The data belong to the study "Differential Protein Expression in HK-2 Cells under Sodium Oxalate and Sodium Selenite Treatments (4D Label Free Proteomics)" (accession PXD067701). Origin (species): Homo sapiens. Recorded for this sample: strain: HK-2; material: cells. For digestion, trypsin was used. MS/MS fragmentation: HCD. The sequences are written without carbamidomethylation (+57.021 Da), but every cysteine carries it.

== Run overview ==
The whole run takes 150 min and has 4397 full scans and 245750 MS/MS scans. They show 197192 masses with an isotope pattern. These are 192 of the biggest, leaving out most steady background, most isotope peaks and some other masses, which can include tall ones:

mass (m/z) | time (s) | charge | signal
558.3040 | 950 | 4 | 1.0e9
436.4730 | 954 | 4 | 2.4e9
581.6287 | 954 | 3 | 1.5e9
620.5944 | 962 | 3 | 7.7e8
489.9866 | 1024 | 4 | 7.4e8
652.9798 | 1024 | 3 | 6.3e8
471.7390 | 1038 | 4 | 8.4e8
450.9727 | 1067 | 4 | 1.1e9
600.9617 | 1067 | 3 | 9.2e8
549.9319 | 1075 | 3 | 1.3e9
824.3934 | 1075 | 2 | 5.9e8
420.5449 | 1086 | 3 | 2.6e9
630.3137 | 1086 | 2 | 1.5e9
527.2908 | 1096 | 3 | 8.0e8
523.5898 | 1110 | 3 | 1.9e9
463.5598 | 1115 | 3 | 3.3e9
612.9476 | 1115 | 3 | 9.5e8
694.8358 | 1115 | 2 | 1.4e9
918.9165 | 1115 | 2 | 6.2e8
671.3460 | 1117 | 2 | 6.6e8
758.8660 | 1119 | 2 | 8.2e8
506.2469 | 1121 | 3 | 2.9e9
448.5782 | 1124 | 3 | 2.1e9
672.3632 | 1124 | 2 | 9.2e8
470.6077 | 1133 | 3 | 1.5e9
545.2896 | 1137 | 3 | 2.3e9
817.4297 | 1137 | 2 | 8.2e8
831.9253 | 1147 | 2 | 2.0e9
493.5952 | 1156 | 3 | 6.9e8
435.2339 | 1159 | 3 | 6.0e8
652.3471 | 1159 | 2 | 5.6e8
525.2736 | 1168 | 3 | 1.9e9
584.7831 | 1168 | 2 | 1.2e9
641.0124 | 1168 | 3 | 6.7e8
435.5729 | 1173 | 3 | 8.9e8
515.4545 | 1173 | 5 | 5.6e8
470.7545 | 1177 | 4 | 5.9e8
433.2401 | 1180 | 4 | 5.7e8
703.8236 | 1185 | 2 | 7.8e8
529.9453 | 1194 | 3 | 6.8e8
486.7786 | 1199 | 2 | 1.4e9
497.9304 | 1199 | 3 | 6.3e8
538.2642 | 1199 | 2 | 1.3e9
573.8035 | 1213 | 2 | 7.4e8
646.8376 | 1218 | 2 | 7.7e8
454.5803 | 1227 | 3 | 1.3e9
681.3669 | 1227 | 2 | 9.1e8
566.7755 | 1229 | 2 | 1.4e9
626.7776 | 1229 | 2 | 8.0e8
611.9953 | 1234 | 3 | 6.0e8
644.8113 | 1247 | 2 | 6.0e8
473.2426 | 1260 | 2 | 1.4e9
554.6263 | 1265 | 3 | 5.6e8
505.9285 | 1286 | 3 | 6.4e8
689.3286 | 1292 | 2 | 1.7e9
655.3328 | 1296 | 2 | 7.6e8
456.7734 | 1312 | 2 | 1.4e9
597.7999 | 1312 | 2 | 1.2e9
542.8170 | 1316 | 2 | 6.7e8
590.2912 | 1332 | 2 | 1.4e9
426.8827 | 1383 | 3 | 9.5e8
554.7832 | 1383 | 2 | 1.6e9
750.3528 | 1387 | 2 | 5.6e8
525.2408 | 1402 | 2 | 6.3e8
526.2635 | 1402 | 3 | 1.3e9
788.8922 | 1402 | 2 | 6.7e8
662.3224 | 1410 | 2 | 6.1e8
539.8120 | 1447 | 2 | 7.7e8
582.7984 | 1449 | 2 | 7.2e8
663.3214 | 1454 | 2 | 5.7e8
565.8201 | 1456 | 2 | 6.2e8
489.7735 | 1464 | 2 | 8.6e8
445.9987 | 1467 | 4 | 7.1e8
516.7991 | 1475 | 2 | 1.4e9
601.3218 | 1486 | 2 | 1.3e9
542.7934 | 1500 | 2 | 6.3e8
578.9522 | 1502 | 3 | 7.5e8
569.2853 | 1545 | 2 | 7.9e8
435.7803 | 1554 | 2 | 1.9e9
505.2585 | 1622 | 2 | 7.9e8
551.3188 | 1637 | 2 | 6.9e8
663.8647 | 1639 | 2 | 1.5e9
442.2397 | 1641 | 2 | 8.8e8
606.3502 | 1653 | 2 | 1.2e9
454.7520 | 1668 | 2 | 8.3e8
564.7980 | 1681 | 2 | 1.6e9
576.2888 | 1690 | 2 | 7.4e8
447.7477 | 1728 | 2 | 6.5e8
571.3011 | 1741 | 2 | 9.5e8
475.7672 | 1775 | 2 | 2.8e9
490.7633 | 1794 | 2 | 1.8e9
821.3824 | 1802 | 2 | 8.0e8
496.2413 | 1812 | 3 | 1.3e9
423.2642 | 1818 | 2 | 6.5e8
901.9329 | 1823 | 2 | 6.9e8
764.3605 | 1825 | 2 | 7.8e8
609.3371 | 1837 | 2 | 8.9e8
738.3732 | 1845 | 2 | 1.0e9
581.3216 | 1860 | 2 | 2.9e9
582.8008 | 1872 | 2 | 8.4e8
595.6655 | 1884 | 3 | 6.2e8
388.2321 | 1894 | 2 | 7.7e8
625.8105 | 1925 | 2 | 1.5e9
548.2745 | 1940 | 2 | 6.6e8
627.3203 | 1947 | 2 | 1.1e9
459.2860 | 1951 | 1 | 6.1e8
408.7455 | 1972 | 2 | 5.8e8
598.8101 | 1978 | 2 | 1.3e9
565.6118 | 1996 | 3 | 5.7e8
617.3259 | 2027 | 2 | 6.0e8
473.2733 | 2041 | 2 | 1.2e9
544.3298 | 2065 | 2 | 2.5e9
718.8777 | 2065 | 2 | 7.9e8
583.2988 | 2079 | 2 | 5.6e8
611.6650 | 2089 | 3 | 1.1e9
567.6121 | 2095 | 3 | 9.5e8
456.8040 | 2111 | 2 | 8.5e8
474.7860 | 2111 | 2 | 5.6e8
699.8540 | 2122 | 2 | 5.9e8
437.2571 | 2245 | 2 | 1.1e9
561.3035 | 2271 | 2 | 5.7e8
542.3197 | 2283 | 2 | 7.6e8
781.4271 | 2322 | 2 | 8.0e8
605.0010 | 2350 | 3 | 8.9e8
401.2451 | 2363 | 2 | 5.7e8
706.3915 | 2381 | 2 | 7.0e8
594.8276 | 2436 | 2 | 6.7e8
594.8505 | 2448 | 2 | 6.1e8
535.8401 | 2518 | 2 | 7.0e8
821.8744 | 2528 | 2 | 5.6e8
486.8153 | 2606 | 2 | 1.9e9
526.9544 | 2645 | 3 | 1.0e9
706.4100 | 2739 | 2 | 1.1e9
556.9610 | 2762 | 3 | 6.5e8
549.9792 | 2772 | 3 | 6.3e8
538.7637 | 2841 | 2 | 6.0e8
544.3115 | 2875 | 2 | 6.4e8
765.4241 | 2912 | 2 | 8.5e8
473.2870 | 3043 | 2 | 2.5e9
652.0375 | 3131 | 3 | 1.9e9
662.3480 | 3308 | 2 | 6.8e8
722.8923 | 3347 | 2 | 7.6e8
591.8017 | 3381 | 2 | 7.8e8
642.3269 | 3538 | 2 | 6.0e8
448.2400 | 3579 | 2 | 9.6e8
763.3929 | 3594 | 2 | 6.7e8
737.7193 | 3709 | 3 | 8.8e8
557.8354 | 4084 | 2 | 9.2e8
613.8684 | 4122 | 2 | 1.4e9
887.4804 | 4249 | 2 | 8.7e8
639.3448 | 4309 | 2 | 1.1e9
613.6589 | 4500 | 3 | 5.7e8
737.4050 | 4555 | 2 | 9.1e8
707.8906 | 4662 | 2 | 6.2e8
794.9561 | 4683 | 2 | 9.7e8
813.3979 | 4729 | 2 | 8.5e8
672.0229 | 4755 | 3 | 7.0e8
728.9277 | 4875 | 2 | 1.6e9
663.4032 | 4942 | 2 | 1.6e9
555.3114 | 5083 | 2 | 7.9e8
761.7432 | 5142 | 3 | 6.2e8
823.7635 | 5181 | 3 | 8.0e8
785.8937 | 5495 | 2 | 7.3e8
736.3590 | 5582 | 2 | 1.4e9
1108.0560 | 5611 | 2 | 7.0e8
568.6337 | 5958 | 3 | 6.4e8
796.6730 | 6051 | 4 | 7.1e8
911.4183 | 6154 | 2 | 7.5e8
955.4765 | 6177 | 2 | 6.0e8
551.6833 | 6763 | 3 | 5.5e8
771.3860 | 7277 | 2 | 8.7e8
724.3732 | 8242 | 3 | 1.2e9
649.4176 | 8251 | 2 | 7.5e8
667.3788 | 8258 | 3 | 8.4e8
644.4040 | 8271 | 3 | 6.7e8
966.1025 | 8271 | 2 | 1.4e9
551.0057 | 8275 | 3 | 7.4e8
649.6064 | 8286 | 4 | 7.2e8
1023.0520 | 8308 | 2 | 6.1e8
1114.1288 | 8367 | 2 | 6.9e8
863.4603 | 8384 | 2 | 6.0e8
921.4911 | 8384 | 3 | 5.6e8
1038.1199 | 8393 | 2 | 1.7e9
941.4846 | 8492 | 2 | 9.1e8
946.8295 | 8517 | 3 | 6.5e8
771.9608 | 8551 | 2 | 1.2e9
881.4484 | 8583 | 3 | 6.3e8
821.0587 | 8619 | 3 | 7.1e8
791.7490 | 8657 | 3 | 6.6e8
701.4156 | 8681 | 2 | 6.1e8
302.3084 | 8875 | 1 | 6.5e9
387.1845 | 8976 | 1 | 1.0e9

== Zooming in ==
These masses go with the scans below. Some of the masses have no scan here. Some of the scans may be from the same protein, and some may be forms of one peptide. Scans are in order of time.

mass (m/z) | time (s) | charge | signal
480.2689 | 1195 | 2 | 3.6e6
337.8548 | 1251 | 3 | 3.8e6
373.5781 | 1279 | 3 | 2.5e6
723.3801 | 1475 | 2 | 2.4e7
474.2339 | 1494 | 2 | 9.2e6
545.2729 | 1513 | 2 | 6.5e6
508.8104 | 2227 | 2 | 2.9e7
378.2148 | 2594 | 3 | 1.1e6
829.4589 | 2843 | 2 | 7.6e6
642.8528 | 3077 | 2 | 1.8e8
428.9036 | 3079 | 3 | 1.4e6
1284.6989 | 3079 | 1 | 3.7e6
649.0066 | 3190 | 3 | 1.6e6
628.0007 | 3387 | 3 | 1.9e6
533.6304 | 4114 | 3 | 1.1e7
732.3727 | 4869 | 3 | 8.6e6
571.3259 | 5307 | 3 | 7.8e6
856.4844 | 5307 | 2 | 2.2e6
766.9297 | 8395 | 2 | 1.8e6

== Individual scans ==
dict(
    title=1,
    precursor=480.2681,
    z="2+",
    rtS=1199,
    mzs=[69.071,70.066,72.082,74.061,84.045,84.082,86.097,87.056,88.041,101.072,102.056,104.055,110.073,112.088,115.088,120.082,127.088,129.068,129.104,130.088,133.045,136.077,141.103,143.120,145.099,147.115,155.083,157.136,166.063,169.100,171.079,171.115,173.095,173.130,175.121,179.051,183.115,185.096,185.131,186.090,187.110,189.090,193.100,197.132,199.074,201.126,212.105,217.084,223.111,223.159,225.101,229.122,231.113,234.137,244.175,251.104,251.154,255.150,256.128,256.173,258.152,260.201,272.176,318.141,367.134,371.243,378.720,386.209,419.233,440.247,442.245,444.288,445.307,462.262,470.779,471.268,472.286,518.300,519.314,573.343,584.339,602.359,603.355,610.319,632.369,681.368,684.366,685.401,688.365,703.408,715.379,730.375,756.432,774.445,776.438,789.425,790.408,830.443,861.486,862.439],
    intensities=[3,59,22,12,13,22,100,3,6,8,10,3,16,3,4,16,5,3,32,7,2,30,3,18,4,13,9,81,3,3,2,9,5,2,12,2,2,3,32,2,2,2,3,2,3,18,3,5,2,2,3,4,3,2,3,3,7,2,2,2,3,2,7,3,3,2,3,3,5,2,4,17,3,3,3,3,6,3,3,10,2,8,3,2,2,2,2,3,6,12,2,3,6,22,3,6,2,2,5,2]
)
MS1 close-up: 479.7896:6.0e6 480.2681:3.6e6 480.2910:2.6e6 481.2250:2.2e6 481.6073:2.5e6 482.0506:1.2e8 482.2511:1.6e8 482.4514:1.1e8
Explained peaks:
- 175.121: y1 +R
- 272.176: y2 +P
- 371.243: y3 +V
- 472.286: y4 +T
- 573.343: y5 +T
- 688.365: y6 +D
- 789.425: y7 +T
- 171.115: b2 +GL
- 255.150: y2-NH3
- 386.209: y7-H2O^2
- 143.120: a2
- 471.268: precursor-H2O^2
- 70.066: Imm-P
- 72.082: Imm-V
- 74.061: Imm-T
- 86.097: Imm-L/I
- 88.041: Imm-D
- 112.088: Imm-R-NH3
Best match: GLTDTTVPR (prob. 90%)
From: Small ribosomal subunit protein eS6 (RPS6, P62753)

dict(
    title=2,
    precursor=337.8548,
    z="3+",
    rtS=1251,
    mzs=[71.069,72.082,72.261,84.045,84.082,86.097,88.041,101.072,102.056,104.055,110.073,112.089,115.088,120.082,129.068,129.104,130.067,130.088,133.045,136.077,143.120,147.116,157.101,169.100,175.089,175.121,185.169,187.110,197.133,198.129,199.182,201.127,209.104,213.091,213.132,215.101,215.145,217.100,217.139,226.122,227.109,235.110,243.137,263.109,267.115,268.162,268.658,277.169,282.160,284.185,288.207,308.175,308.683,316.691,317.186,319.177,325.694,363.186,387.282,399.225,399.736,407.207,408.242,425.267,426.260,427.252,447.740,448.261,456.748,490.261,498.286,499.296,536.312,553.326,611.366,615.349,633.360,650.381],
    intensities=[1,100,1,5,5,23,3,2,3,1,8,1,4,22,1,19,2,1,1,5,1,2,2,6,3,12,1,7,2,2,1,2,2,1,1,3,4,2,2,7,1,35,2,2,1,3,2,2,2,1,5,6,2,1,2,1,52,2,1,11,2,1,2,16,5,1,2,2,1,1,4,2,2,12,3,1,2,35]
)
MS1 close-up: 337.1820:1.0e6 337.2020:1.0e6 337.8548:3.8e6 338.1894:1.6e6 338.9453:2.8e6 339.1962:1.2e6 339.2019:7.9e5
Explained peaks:
- 175.121: y1 +R
- 288.207: y2 +L
- 425.267: y3 +H
- 553.326: y4 +Q
- 277.169: y4^2
- 650.381: y5 +P
- 325.694: y5^2
- 399.225: y6^2 +F
- 456.748: y7^2 +D
- 215.101: b2 +VD
- 408.242: y3-NH3
- 268.658: y4-NH3^2
- 633.360: y5-NH3
- 317.186: y5-NH3^2
- 447.740: y7-H2O^2
- 187.110: a2
- 226.122: int. PQ
- 72.082: Imm-V
- 84.045: Imm-Q-NH3
- 86.097: Imm-L/I
- 88.041: Imm-D
- 101.072: Imm-Q
- 110.073: Imm-H
- 112.089: Imm-R-NH3
- 120.082: Imm-F
Best match: VDFPQHLR (prob. 99%)
From: Signal transducer and activator of transcription 6 (STAT6, P42226)

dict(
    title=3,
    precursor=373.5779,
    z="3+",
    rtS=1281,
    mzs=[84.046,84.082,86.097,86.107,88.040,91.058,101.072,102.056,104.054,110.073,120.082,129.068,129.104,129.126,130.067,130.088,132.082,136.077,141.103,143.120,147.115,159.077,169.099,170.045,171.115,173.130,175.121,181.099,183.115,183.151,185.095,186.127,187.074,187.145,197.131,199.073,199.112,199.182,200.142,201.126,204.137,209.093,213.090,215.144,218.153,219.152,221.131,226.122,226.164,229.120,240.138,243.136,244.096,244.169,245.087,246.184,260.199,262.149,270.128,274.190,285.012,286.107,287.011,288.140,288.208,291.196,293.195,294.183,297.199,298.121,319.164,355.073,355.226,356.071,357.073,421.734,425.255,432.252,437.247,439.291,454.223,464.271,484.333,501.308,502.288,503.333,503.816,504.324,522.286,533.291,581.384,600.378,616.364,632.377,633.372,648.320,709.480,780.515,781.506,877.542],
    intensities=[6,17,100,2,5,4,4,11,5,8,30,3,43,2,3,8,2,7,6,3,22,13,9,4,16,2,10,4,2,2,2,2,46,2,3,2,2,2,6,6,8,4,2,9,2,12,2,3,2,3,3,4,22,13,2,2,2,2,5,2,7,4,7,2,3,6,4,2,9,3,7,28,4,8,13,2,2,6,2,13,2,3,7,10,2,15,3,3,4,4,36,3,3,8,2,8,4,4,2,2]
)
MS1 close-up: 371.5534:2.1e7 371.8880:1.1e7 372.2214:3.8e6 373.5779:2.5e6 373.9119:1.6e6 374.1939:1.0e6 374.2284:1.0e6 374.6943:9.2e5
Explained peaks:
- 175.121: y1 +R
- 274.190: y2 +V
- 484.333: y4 +PL
- 581.384: y5 +P
- 291.196: y5^2
- 709.480: y6 +K
- 780.515: y7 +A
- 439.291: y8^2 +P
- 293.195: y8^3
- 171.115: b2 +LG
- 143.120: a2
- 226.122: int. GAP
- 240.138: int. APA
- 84.082: Imm-K-NH3
- 86.097: Imm-L/I
Best match: LGAPAKPPLVR (prob. 99%)
From: Signal transducer and activator of transcription 6 (STAT6, P42226)

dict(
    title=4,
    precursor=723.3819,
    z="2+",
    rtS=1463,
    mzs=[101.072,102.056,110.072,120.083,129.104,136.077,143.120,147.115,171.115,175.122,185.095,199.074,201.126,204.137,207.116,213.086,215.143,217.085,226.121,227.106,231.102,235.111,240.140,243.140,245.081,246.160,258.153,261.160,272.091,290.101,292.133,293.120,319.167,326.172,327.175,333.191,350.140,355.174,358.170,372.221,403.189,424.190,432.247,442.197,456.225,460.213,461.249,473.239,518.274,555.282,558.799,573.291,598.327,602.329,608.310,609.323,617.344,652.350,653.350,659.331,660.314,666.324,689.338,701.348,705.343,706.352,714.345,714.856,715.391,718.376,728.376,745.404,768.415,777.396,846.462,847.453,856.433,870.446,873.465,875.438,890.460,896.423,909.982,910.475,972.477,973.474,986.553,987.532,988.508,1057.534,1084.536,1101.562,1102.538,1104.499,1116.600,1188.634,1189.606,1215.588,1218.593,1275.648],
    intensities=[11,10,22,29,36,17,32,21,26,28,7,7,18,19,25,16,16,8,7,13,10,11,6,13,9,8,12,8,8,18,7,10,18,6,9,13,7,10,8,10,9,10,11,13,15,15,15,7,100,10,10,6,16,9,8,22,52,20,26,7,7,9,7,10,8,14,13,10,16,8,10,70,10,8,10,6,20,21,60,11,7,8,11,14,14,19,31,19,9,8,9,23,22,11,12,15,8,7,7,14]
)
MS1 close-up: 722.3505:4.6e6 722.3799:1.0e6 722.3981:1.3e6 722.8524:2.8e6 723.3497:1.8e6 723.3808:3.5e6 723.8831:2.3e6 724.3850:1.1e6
Explained peaks:
- 175.122: y1 +R
- 246.160: y2 +A
- 333.191: y3 +S
- 461.249: y5 +GA
- 518.274: y6 +G
- 617.344: y7 +V
- 745.404: y8 +Q
- 873.465: y9 +Q
- 986.553: y10 +L
- 1101.562: y11 +D
- 1275.648: y13 +SS
- 171.115: b2 +GL
- 460.213: b5 +SSD
- 573.291: b6 +L
- 701.348: b7 +Q
- 728.376: y8-NH3
- 856.433: y9-NH3
- 1084.536: y11-NH3
- 240.140: b3-H2O
- 327.175: b4-H2O
- 442.197: b5-H2O
- 555.282: b6-H2O
- 910.475: b9-H2O
- 143.120: a2
- 714.856: precursor-NH3^2
- 272.091: int. SSD-H2O
- 290.101: int. SSD
- 403.189: int. LSSD
- 101.072: Imm-Q
Best match: GLSSDLQQVGGASAR (prob. 99%)
From: Eukaryotic translation initiation factor 3 subunit F (EIF3F, O00303)

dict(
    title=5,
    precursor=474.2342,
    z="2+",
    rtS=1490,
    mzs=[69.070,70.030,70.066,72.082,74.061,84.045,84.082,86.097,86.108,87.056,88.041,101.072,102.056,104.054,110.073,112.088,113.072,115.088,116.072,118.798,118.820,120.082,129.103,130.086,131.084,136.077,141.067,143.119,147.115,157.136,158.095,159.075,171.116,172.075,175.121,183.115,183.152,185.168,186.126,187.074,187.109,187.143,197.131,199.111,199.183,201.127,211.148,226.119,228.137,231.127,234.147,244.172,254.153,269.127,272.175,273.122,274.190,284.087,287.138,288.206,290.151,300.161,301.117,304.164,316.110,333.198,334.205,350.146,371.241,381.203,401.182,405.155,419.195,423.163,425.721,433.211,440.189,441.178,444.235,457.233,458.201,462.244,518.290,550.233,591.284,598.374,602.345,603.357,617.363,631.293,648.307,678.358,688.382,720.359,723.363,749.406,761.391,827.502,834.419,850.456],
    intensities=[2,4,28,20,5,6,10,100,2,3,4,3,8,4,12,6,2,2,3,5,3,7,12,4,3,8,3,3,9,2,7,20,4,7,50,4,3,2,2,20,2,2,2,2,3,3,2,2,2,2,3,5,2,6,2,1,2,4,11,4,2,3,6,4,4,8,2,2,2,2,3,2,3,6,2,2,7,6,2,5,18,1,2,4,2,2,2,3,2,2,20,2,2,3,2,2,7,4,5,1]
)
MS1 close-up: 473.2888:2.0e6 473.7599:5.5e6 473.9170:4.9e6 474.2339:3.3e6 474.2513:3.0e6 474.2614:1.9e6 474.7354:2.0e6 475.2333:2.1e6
Explained peaks:
- 147.115: y1 +K
- 333.198: y2 +W
- 462.244: y3 +E
- 591.284: y4 +E
- 648.307: y5 +G
- 761.391: y6 +L
- 381.203: y6^2
- 187.074: b2 +DA
- 300.161: b3 +L
- 129.103: y1-H2O
- 130.086: y1-NH3
- 444.235: y3-H2O
- 287.138: y4-H2O^2
- 88.041: a1
- 159.075: a2
- 84.045: Imm-E-H2O
- 84.082: Imm-K-NH3
- 86.097: Imm-L/I
- 102.056: Imm-E
Best match: DALGEEWK (prob. 99%)
From: Small ribosomal subunit protein eS6 (RPS6, P62753)

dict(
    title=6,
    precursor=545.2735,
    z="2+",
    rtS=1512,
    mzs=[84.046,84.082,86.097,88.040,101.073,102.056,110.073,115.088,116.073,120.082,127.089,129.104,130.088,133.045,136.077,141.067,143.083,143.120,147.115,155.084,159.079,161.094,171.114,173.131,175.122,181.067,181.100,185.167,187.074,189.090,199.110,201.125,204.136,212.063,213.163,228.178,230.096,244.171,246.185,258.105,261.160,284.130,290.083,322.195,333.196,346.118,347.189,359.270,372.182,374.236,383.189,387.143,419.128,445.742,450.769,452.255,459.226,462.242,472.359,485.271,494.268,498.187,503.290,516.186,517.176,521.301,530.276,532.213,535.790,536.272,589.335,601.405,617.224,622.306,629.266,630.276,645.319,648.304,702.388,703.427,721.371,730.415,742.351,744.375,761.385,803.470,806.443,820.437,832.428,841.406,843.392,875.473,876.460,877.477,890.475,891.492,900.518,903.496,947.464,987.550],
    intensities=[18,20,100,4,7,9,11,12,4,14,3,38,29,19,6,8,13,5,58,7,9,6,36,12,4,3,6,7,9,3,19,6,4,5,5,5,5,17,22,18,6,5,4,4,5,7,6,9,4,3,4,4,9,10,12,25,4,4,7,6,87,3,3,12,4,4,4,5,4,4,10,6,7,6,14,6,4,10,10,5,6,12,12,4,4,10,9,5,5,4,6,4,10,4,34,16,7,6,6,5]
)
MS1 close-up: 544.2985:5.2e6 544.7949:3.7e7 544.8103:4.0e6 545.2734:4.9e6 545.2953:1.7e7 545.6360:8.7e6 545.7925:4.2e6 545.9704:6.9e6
Relative to scan 5, the neutral mass is about 142.08 Da heavier. The peaks in common include scan 5's y1, y2, y3, y5 and y6.
Explained peaks:
- 147.115: y1 +K
- 333.196: y2 +W
- 462.242: y3 +E
- 648.304: y5 +GE
- 761.385: y6 +L
- 832.428: y7 +A
- 947.464: y8 +D
- 143.083: b2 +AA
- 129.104: y1-H2O
- 130.088: y1-NH3
- 744.375: y6-NH3
- 115.088: a2
- 536.272: precursor-H2O^2
- 84.046: Imm-E-H2O
- 84.082: Imm-K-NH3
- 86.097: Imm-L/I
- 88.040: Imm-D
- 102.056: Imm-E
Best match: AADALGEEWK (prob. 99%)
From: Small ribosomal subunit protein eS6 (RPS6, P62753)

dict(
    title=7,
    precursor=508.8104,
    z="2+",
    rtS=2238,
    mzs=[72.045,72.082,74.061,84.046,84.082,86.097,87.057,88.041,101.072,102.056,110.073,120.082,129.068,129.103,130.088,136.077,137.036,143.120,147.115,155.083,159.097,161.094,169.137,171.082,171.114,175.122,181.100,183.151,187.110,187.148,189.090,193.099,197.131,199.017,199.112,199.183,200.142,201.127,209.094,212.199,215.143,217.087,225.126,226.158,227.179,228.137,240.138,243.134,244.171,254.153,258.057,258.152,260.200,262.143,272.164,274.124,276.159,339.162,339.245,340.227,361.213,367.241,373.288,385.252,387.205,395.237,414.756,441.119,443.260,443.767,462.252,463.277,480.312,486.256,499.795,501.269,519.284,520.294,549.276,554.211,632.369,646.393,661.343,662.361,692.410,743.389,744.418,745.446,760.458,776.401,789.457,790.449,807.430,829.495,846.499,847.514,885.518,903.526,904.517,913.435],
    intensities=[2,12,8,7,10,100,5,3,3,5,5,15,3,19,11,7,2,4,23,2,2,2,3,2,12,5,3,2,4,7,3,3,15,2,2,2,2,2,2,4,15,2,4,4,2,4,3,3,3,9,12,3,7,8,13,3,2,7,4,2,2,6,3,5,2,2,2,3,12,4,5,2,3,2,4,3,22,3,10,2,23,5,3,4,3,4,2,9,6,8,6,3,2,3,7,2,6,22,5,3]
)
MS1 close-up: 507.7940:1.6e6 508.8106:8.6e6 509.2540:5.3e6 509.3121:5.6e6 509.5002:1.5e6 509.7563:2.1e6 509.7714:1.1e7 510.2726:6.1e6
Explained peaks:
- 147.115: y1 +K
- 262.143: y2 +D
- 361.213: y3 +V
- 519.284: y5 +GT
- 632.369: y6 +L
- 846.499: y8 +TL
- 903.526: y9 +G
- 171.114: b2 +IG
- 272.164: b3 +T
- 385.252: b4 +L
- 129.103: y1-H2O
- 130.088: y1-NH3
- 501.269: y5-H2O
- 885.518: y9-H2O
- 443.260: y9-H2O^2
- 254.153: b3-H2O
- 367.241: b4-H2O
- 143.120: a2
- 244.171: a3
- 187.148: int. TL-CO
- 197.131: int. TL-H2O
- 199.183: int. LL-CO
- 201.127: int. TV
- 215.143: int. TL
- 227.179: int. LL
- 72.082: Imm-V
- 74.061: Imm-T
- 84.082: Imm-K-NH3
- 86.097: Imm-L/I
- 88.041: Imm-D
Best match: IGTLLGTVDK (prob. 99%)
From: Eukaryotic translation initiation factor 3 subunit F (EIF3F, O00303)

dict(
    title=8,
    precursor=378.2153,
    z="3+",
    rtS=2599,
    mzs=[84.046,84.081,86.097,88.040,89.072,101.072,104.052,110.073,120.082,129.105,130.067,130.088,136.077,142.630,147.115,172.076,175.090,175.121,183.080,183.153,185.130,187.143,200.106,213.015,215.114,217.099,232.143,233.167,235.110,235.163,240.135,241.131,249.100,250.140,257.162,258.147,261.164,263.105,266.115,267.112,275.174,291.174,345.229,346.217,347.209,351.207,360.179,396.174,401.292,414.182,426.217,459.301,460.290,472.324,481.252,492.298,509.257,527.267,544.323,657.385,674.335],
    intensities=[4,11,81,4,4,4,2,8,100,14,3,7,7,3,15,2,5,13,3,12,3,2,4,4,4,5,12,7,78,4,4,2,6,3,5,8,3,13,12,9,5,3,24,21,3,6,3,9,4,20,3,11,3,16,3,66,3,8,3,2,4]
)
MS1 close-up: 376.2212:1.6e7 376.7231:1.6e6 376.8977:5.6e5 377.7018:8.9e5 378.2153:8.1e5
Explained peaks:
- 147.115: y1 +K
- 275.174: y2 +Q
- 346.217: y3 +A
- 459.301: y4 +L
- 267.112: b2 +EH
- 414.182: b3 +F
- 527.267: b4 +L
- 674.335: b5 +F
- 129.105: y1-H2O
- 130.088: y1-NH3
- 257.162: y2-H2O
- 258.147: y2-NH3
- 249.100: b2-H2O
- 396.174: b3-H2O
- 509.257: b4-H2O
- 185.130: int. LA
- 200.106: int. AQ
- 233.167: int. FL-CO
- 261.164: int. FL
- 84.046: Imm-E-H2O
- 84.081: Imm-K-NH3
- 86.097: Imm-L/I
- 101.072: Imm-Q
- 110.073: Imm-H
- 120.082: Imm-F
Best match: EHFLFLAQK (prob. 99%)
From: Signal transducer and activator of transcription 6 (STAT6, P42226)

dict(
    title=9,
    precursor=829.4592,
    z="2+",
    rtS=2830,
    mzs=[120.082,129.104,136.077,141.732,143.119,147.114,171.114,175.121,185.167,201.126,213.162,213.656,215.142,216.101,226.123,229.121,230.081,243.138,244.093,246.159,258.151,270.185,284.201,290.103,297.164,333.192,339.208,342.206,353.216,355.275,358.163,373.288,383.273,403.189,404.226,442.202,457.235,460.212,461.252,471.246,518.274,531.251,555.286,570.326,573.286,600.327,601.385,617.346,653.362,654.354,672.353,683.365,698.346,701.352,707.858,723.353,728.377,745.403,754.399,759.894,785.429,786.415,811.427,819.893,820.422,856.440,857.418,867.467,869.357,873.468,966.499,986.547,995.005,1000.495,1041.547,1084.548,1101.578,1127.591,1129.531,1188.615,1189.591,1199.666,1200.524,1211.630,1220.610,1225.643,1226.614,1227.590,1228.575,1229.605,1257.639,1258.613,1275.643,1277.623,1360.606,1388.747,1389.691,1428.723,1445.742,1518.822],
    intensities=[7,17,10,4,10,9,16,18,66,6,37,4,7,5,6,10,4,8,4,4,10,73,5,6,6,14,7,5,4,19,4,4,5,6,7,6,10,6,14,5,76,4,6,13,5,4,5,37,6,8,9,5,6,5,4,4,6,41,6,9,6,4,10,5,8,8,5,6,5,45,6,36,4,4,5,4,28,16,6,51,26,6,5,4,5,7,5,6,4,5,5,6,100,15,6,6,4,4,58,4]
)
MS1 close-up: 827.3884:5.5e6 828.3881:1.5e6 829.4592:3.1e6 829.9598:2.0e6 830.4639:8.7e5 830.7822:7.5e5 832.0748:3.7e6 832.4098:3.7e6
Compared with scan 4, the neutral mass is about 212.15 Da heavier. The peaks in common include that scan's y5, y6, y7, y8, y9, y10, y11 and y13. Shifted by that mass: scan 4's b2 to 383.273 (b4 here).
Explained peaks:
- 175.121: y1 +R
- 246.159: y2 +A
- 333.192: y3 +S
- 404.226: y4 +A
- 461.252: y5 +G
- 518.274: y6 +G
- 617.346: y7 +V
- 745.403: y8 +Q
- 873.468: y9 +Q
- 986.547: y10 +L
- 1101.578: y11 +D
- 1188.615: y12 +S
- 1275.643: y13 +S
- 1445.742: y15 +GL
- 213.162: b2 +VI
- 270.185: b3 +G
- 383.273: b4 +L
- 728.377: y8-NH3
- 856.440: y9-NH3
- 1084.548: y11-NH3
- 1257.639: y13-H2O
- 1258.613: y13-NH3
- 1428.723: y15-NH3
- 654.354: b7-H2O
- 185.167: a2
- 355.275: a4
- 143.119: int. IG-CO
- 171.114: int. IG
- 201.126: int. LS
- 216.101: int. GAS
- 229.121: int. DL
- 284.201: int. IGL
- 290.103: int. SSD
- 403.189: int. LSSD
Best match: VIGLSSDLQQVGGASAR (prob. 99%)
From: Eukaryotic translation initiation factor 3 subunit F (EIF3F, O00303)

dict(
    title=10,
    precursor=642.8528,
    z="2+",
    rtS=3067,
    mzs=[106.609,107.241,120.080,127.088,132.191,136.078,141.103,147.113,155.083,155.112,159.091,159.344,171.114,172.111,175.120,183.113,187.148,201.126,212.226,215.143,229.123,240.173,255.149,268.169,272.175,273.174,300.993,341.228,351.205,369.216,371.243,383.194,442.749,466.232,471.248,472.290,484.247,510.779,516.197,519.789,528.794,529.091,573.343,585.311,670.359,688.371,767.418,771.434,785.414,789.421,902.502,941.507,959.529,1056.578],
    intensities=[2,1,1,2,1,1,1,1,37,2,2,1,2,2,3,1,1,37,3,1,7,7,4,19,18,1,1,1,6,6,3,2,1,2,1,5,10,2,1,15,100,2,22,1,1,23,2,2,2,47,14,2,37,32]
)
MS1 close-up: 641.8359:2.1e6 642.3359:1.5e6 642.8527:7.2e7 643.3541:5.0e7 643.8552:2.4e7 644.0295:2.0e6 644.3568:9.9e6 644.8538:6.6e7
Against scan 1, the neutral mass is about 325.17 Da heavier. The peaks in common include scan 1's y1, y2, y3, y4, y5, y6 and y7.
Explained peaks:
- 175.120: y1 +R
- 272.175: y2 +P
- 371.243: y3 +V
- 472.290: y4 +T
- 573.343: y5 +T
- 688.371: y6 +D
- 789.421: y7 +T
- 902.502: y8 +L
- 959.529: y9 +G
- 1056.578: y10 +P
- 528.794: y10^2
- 229.123: b2 +DI
- 383.194: b4 +PG
- 255.149: y2-NH3
- 670.359: y6-H2O
- 442.749: y8-H2O^2
- 941.507: y9-H2O
- 519.789: y10-H2O^2
- 201.126: a2
- 127.088: int. PG-CO
- 155.083: int. PG
- 171.114: int. GL
- 187.148: int. LT-CO
- 215.143: int. LT
- 268.169: int. IPG
- 369.216: int. PGLT
- 484.247: int. PGLTD
Best match: DIPGLTDTTVPR (prob. 99%)
From: Small ribosomal subunit protein eS6 (RPS6, P62753)

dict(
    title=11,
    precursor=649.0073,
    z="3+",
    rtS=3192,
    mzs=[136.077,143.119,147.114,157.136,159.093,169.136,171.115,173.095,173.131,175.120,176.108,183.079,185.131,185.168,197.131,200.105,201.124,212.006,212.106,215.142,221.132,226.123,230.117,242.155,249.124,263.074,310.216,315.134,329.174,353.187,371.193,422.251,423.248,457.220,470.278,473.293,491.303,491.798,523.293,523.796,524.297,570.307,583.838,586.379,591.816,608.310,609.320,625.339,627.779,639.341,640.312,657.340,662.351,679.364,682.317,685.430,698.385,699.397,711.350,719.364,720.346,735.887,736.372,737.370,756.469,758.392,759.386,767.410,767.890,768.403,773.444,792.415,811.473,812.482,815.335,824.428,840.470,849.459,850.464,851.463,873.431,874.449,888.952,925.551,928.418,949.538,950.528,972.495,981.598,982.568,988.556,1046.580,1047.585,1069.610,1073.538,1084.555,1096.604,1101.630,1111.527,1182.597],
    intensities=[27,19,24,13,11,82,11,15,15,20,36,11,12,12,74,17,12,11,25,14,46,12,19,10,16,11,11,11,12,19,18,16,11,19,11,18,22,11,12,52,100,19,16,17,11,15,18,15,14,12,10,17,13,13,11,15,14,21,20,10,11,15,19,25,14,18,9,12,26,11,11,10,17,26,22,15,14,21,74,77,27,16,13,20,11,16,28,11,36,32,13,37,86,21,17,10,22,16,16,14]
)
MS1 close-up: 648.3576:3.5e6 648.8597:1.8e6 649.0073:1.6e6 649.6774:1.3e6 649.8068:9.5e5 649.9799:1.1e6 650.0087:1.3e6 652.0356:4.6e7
Explained peaks:
- 175.120: y1 +R
- 457.220: y4 +QN(-17.03)G
- 570.307: y5 +L
- 657.340: y6 +S
- 329.174: y6^2
- 758.392: y7 +T
- 972.495: y9 +VD
- 1073.538: y10 +T
- 662.351: y12^2 +HL
- 767.410: y14^2 +PI
- 824.428: y15^2 +N
- 759.386: b7
- 640.312: y6-NH3
- 183.079: b2-H2O
- 371.193: b7-H2O^2
- 735.887: b14-H2O^2
- 736.372: b14-NH3^2
- 173.095: a2
Best match: EAPNPIHLTVDTSLQN(-17.03)GR (prob. 25%); alternatively EAPNPIHLTVDTSLQ(-17.03)NGR (prob. 15%)
From: Eukaryotic translation initiation factor 3 subunit F (EIF3F, O00303), if the peptide is right

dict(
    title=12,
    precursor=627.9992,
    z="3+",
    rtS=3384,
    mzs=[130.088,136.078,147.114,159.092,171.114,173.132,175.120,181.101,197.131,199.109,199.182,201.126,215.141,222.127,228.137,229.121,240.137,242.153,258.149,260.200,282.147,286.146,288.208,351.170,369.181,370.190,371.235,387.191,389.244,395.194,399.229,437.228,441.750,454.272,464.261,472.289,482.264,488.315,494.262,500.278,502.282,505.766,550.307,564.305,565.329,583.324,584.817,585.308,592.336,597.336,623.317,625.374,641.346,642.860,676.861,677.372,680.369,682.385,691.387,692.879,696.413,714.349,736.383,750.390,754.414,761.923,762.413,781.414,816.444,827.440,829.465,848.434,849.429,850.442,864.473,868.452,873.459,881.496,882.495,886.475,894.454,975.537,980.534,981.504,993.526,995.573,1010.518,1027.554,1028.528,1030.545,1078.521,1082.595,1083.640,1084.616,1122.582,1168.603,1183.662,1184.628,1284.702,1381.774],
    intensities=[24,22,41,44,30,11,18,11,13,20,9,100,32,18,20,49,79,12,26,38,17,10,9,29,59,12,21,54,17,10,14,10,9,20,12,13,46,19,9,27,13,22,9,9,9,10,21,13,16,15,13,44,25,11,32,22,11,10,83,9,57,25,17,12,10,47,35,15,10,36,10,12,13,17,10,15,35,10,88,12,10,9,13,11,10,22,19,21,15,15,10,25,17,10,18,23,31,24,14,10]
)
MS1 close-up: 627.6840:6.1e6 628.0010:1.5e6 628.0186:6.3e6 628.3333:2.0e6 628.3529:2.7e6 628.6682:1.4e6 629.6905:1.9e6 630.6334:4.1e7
Explained peaks: no ion series assigned
Best match: unassigned

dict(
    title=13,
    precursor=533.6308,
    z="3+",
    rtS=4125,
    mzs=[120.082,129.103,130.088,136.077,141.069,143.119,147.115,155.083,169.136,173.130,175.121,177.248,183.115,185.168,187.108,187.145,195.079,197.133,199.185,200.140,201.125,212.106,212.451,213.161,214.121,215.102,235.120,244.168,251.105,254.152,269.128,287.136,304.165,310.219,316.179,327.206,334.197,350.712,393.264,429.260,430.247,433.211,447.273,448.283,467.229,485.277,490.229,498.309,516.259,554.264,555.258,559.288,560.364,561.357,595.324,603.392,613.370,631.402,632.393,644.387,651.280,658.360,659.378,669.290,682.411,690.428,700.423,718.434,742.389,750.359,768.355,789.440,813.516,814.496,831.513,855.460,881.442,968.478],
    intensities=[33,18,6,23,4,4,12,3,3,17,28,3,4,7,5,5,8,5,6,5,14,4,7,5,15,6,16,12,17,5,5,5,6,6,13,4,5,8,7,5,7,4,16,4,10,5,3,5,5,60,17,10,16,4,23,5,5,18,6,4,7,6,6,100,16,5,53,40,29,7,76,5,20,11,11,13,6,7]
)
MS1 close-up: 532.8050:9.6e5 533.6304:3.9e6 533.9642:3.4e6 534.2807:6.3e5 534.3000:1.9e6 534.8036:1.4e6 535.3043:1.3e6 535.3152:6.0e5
Explained peaks:
- 175.121: y1 +R
- 304.165: y2 +E
- 467.229: y3 +Y
- 554.264: y4 +S
- 669.290: y5 +D
- 768.355: y6 +V
- 881.442: y7 +I
- 968.478: y8 +S
- 235.120: b2 +HP
- 334.197: b3 +V
- 447.273: b4 +I
- 560.364: b5 +L
- 631.402: b6 +A
- 718.434: b7 +S
- 831.513: b8 +I
- 287.136: y2-NH3
- 651.280: y5-H2O
- 750.359: y6-H2O
- 316.179: b3-H2O
- 429.260: b4-H2O
- 700.423: b7-H2O
- 350.712: b7-H2O^2
- 813.516: b8-H2O
- 173.130: int. SI-CO
- 183.115: int. SI-H2O
- 185.168: int. VI-CO
- 201.125: int. SI
- 213.161: int. VI
- 251.105: int. SY
- 136.077: Imm-Y
Best match: HPVILASIVDSYER (prob. 99%)
From: Eukaryotic translation initiation factor 3 subunit F (EIF3F, O00303)

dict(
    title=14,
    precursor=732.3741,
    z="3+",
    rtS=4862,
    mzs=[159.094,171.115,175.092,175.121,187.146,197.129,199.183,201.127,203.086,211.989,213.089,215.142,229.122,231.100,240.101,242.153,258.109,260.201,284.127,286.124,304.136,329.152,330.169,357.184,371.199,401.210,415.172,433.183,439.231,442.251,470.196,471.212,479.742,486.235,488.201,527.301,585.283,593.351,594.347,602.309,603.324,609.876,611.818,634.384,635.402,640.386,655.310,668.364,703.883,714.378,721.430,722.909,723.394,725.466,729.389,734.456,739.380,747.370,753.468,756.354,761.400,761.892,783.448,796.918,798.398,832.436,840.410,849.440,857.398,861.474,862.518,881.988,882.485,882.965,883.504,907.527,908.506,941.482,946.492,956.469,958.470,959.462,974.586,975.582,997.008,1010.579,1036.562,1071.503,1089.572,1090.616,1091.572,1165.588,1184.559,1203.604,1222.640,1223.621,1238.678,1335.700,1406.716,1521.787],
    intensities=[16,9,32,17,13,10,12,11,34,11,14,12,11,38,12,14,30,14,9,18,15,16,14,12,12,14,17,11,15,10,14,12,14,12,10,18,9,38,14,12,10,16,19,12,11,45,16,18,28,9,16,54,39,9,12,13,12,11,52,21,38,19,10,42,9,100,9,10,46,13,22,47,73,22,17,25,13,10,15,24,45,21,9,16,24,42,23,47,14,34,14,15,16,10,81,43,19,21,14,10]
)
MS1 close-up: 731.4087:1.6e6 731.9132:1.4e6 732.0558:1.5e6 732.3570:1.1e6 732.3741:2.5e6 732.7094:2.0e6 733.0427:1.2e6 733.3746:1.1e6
Explained peaks:
- 175.121: y1 +R
- 593.351: y5
- 721.430: y6 +K
- 907.527: y7 +W
- 1036.562: y8 +E
- 1165.588: y9 +E
- 1222.640: y10 +G
- 611.818: y10^2
- 1335.700: y11 +L
- 668.364: y11^2
- 703.883: y12^2 +A
- 1521.787: y13 +D
- 761.400: y13^2
- 796.918: y14^2 +A
- 832.436: y15^2 +A
- 946.492: y17^2 +EV
- 997.008: y18^2 +T
- 203.086: b2 +MA
- 304.136: b3 +T
- 433.183: b4 +E
- 286.124: b3-H2O
- 415.172: b4-H2O
- 585.283: b6-H2O
- 175.092: a2
- 242.153: int. VAA
- 258.109: int. AAD
- 329.152: int. AADA
- 330.169: int. TEV
- 357.184: int. VAAD
- 371.199: int. EVAA
- 401.210: int. ATEV
- 159.094: Imm-W
Best match: MATEVAADALGEEWKGYVVR (prob. 99%)
From: Small ribosomal subunit protein eS6 (RPS6, P62753)
Probably mixed in: RIQEIIEQLDVTTSEYEK [z=3] - b4 527.301, b5 640.386, b6 753.468, y6 756.354, y7 857.398, y8 956.469, b8 1010.579, y9 1071.503

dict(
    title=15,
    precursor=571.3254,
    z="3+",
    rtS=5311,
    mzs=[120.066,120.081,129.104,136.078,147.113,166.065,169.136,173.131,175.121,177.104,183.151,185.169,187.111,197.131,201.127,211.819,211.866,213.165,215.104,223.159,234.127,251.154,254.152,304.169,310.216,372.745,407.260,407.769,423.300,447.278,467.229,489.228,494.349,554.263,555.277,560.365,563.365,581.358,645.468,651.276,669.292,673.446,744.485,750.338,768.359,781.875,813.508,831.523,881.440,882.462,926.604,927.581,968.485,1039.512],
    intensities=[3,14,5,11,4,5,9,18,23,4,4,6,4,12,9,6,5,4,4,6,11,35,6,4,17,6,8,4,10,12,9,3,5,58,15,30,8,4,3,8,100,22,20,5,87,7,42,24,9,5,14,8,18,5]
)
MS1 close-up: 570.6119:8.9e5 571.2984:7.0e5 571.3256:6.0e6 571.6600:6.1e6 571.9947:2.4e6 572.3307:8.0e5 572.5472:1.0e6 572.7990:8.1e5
Relative to scan 13, this peptide measures about 113.08 Da heavier. Recurring here: scan 13's y1, y2, y3, y4, y5, y6, y7 and y8. Moved by the same mass: that scan's b3 to 447.278 (b4 here), b4 to 560.365 (b5 here), b5 to 673.446 (b6 here), b6 to 744.485 (b7 here), b7 to 831.523 (b8 here).
Explained peaks:
- 175.121: y1 +R
- 304.169: y2 +E
- 467.229: y3 +Y
- 554.263: y4 +S
- 669.292: y5 +D
- 768.359: y6 +V
- 881.440: y7 +I
- 968.485: y8 +S
- 1039.512: y9 +A
- 251.154: b2 +LH
- 447.278: b4 +PV
- 560.365: b5 +I
- 673.446: b6 +L
- 744.485: b7 +A
- 372.745: b7^2
- 831.523: b8 +S
- 651.276: y5-H2O
- 813.508: b8-H2O
- 407.260: b8-H2O^2
- 926.604: b9-H2O
- 223.159: a2
- 169.136: int. PV-CO
- 173.131: int. SI-CO
- 187.111: int. VD-CO
- 197.131: int. PV
- 201.127: int. SI
- 215.104: int. VD
- 310.216: int. PVI
- 423.300: int. PVIL
- 136.078: Imm-Y
Best match: LHPVILASIVDSYER (prob. 99%)
From: Eukaryotic translation initiation factor 3 subunit F (EIF3F, O00303)

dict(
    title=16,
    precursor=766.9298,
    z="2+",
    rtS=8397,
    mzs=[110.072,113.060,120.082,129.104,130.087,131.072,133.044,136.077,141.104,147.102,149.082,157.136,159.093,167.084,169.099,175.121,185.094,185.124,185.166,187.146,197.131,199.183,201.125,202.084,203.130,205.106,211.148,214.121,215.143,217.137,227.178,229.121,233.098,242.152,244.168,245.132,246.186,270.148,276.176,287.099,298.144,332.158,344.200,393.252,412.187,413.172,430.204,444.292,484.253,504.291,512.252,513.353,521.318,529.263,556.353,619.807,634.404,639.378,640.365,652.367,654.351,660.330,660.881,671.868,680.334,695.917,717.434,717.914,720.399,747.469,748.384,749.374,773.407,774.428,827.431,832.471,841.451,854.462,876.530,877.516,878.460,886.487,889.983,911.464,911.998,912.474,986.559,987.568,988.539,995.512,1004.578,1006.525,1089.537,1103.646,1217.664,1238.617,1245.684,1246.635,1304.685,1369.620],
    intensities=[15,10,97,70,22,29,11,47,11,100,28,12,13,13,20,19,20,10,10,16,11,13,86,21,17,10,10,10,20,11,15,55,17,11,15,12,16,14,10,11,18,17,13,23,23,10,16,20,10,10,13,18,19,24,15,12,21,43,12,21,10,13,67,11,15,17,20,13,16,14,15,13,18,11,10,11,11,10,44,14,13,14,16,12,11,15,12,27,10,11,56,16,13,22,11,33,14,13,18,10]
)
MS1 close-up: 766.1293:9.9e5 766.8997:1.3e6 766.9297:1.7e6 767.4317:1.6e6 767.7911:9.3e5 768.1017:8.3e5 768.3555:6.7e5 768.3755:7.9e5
Explained peaks:
- 246.186: y2 +VK
- 393.252: y3 +F
- 521.318: y4 +Q
- 634.404: y5 +L
- 747.469: y6 +L
- 876.530: y7 +E
- 1004.578: y8 +Q
- 1103.646: y9 +V
- 229.121: b2 +DL
- 430.204: b4 +SN
- 529.263: b5 +V
- 129.104: y1-H2O
- 130.087: y1-NH3
- 504.291: y4-NH3
- 986.559: y8-H2O
- 987.568: y8-NH3
- 298.144: b3-H2O
- 412.187: b4-H2O
- 413.172: b4-NH3
- 995.512: b9-NH3
- 201.125: a2
- 120.082: Imm-F
Best match: DLSNVQELLQFVK (prob. 99%)
From: Protein O-glucosyltransferase 1 (POGLUT1, Q8NBL1)

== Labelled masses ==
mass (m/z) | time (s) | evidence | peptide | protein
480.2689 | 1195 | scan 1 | GLTDTTVPR | RPS6
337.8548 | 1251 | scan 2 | VDFPQHLR | STAT6
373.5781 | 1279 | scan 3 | LGAPAKPPLVR | STAT6
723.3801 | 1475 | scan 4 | GLSSDLQQVGGASAR | EIF3F
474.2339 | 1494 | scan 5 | DALGEEWK | RPS6
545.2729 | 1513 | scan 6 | AADALGEEWK | RPS6
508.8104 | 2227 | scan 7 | IGTLLGTVDK | EIF3F
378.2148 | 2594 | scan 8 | EHFLFLAQK | STAT6
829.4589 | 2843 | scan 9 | VIGLSSDLQQVGGASAR | EIF3F
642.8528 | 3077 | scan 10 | DIPGLTDTTVPR | RPS6
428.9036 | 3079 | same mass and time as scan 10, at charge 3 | DIPGLTDTTVPR | RPS6
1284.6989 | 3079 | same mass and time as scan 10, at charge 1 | DIPGLTDTTVPR | RPS6
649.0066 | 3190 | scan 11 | EAPNPIHLTVDTSLQN(-17.03)GR (only a guess) | EIF3F, if the peptide is right
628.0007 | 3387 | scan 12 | not assigned | -
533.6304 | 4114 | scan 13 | HPVILASIVDSYER | EIF3F
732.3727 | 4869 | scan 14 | MATEVAADALGEEWKGYVVR | RPS6
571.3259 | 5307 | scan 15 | LHPVILASIVDSYER | EIF3F
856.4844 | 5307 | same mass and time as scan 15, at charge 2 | LHPVILASIVDSYER | EIF3F
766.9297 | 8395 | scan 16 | DLSNVQELLQFVK | POGLUT1

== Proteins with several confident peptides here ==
- Scans 1, 5, 6, 10 and 14: 5 peptides of Small ribosomal subunit protein eS6 (RPS6, P62753). These scans cover residues 32-51 and 120-131 of its 249 residues.
- Scans 2, 3 and 8: 3 peptides of Signal transducer and activator of transcription 6 (STAT6, P42226). These scans cover residues 20-27, 302-312 and 472-480 of its 847 residues.
- Scans 4, 7, 9, 13 and 15: 5 peptides of Eukaryotic translation initiation factor 3 subunit F (EIF3F, O00303). These scans cover residues 94-108, 117-126 and 262-278 of its 357 residues. Scan 11 may belong here too.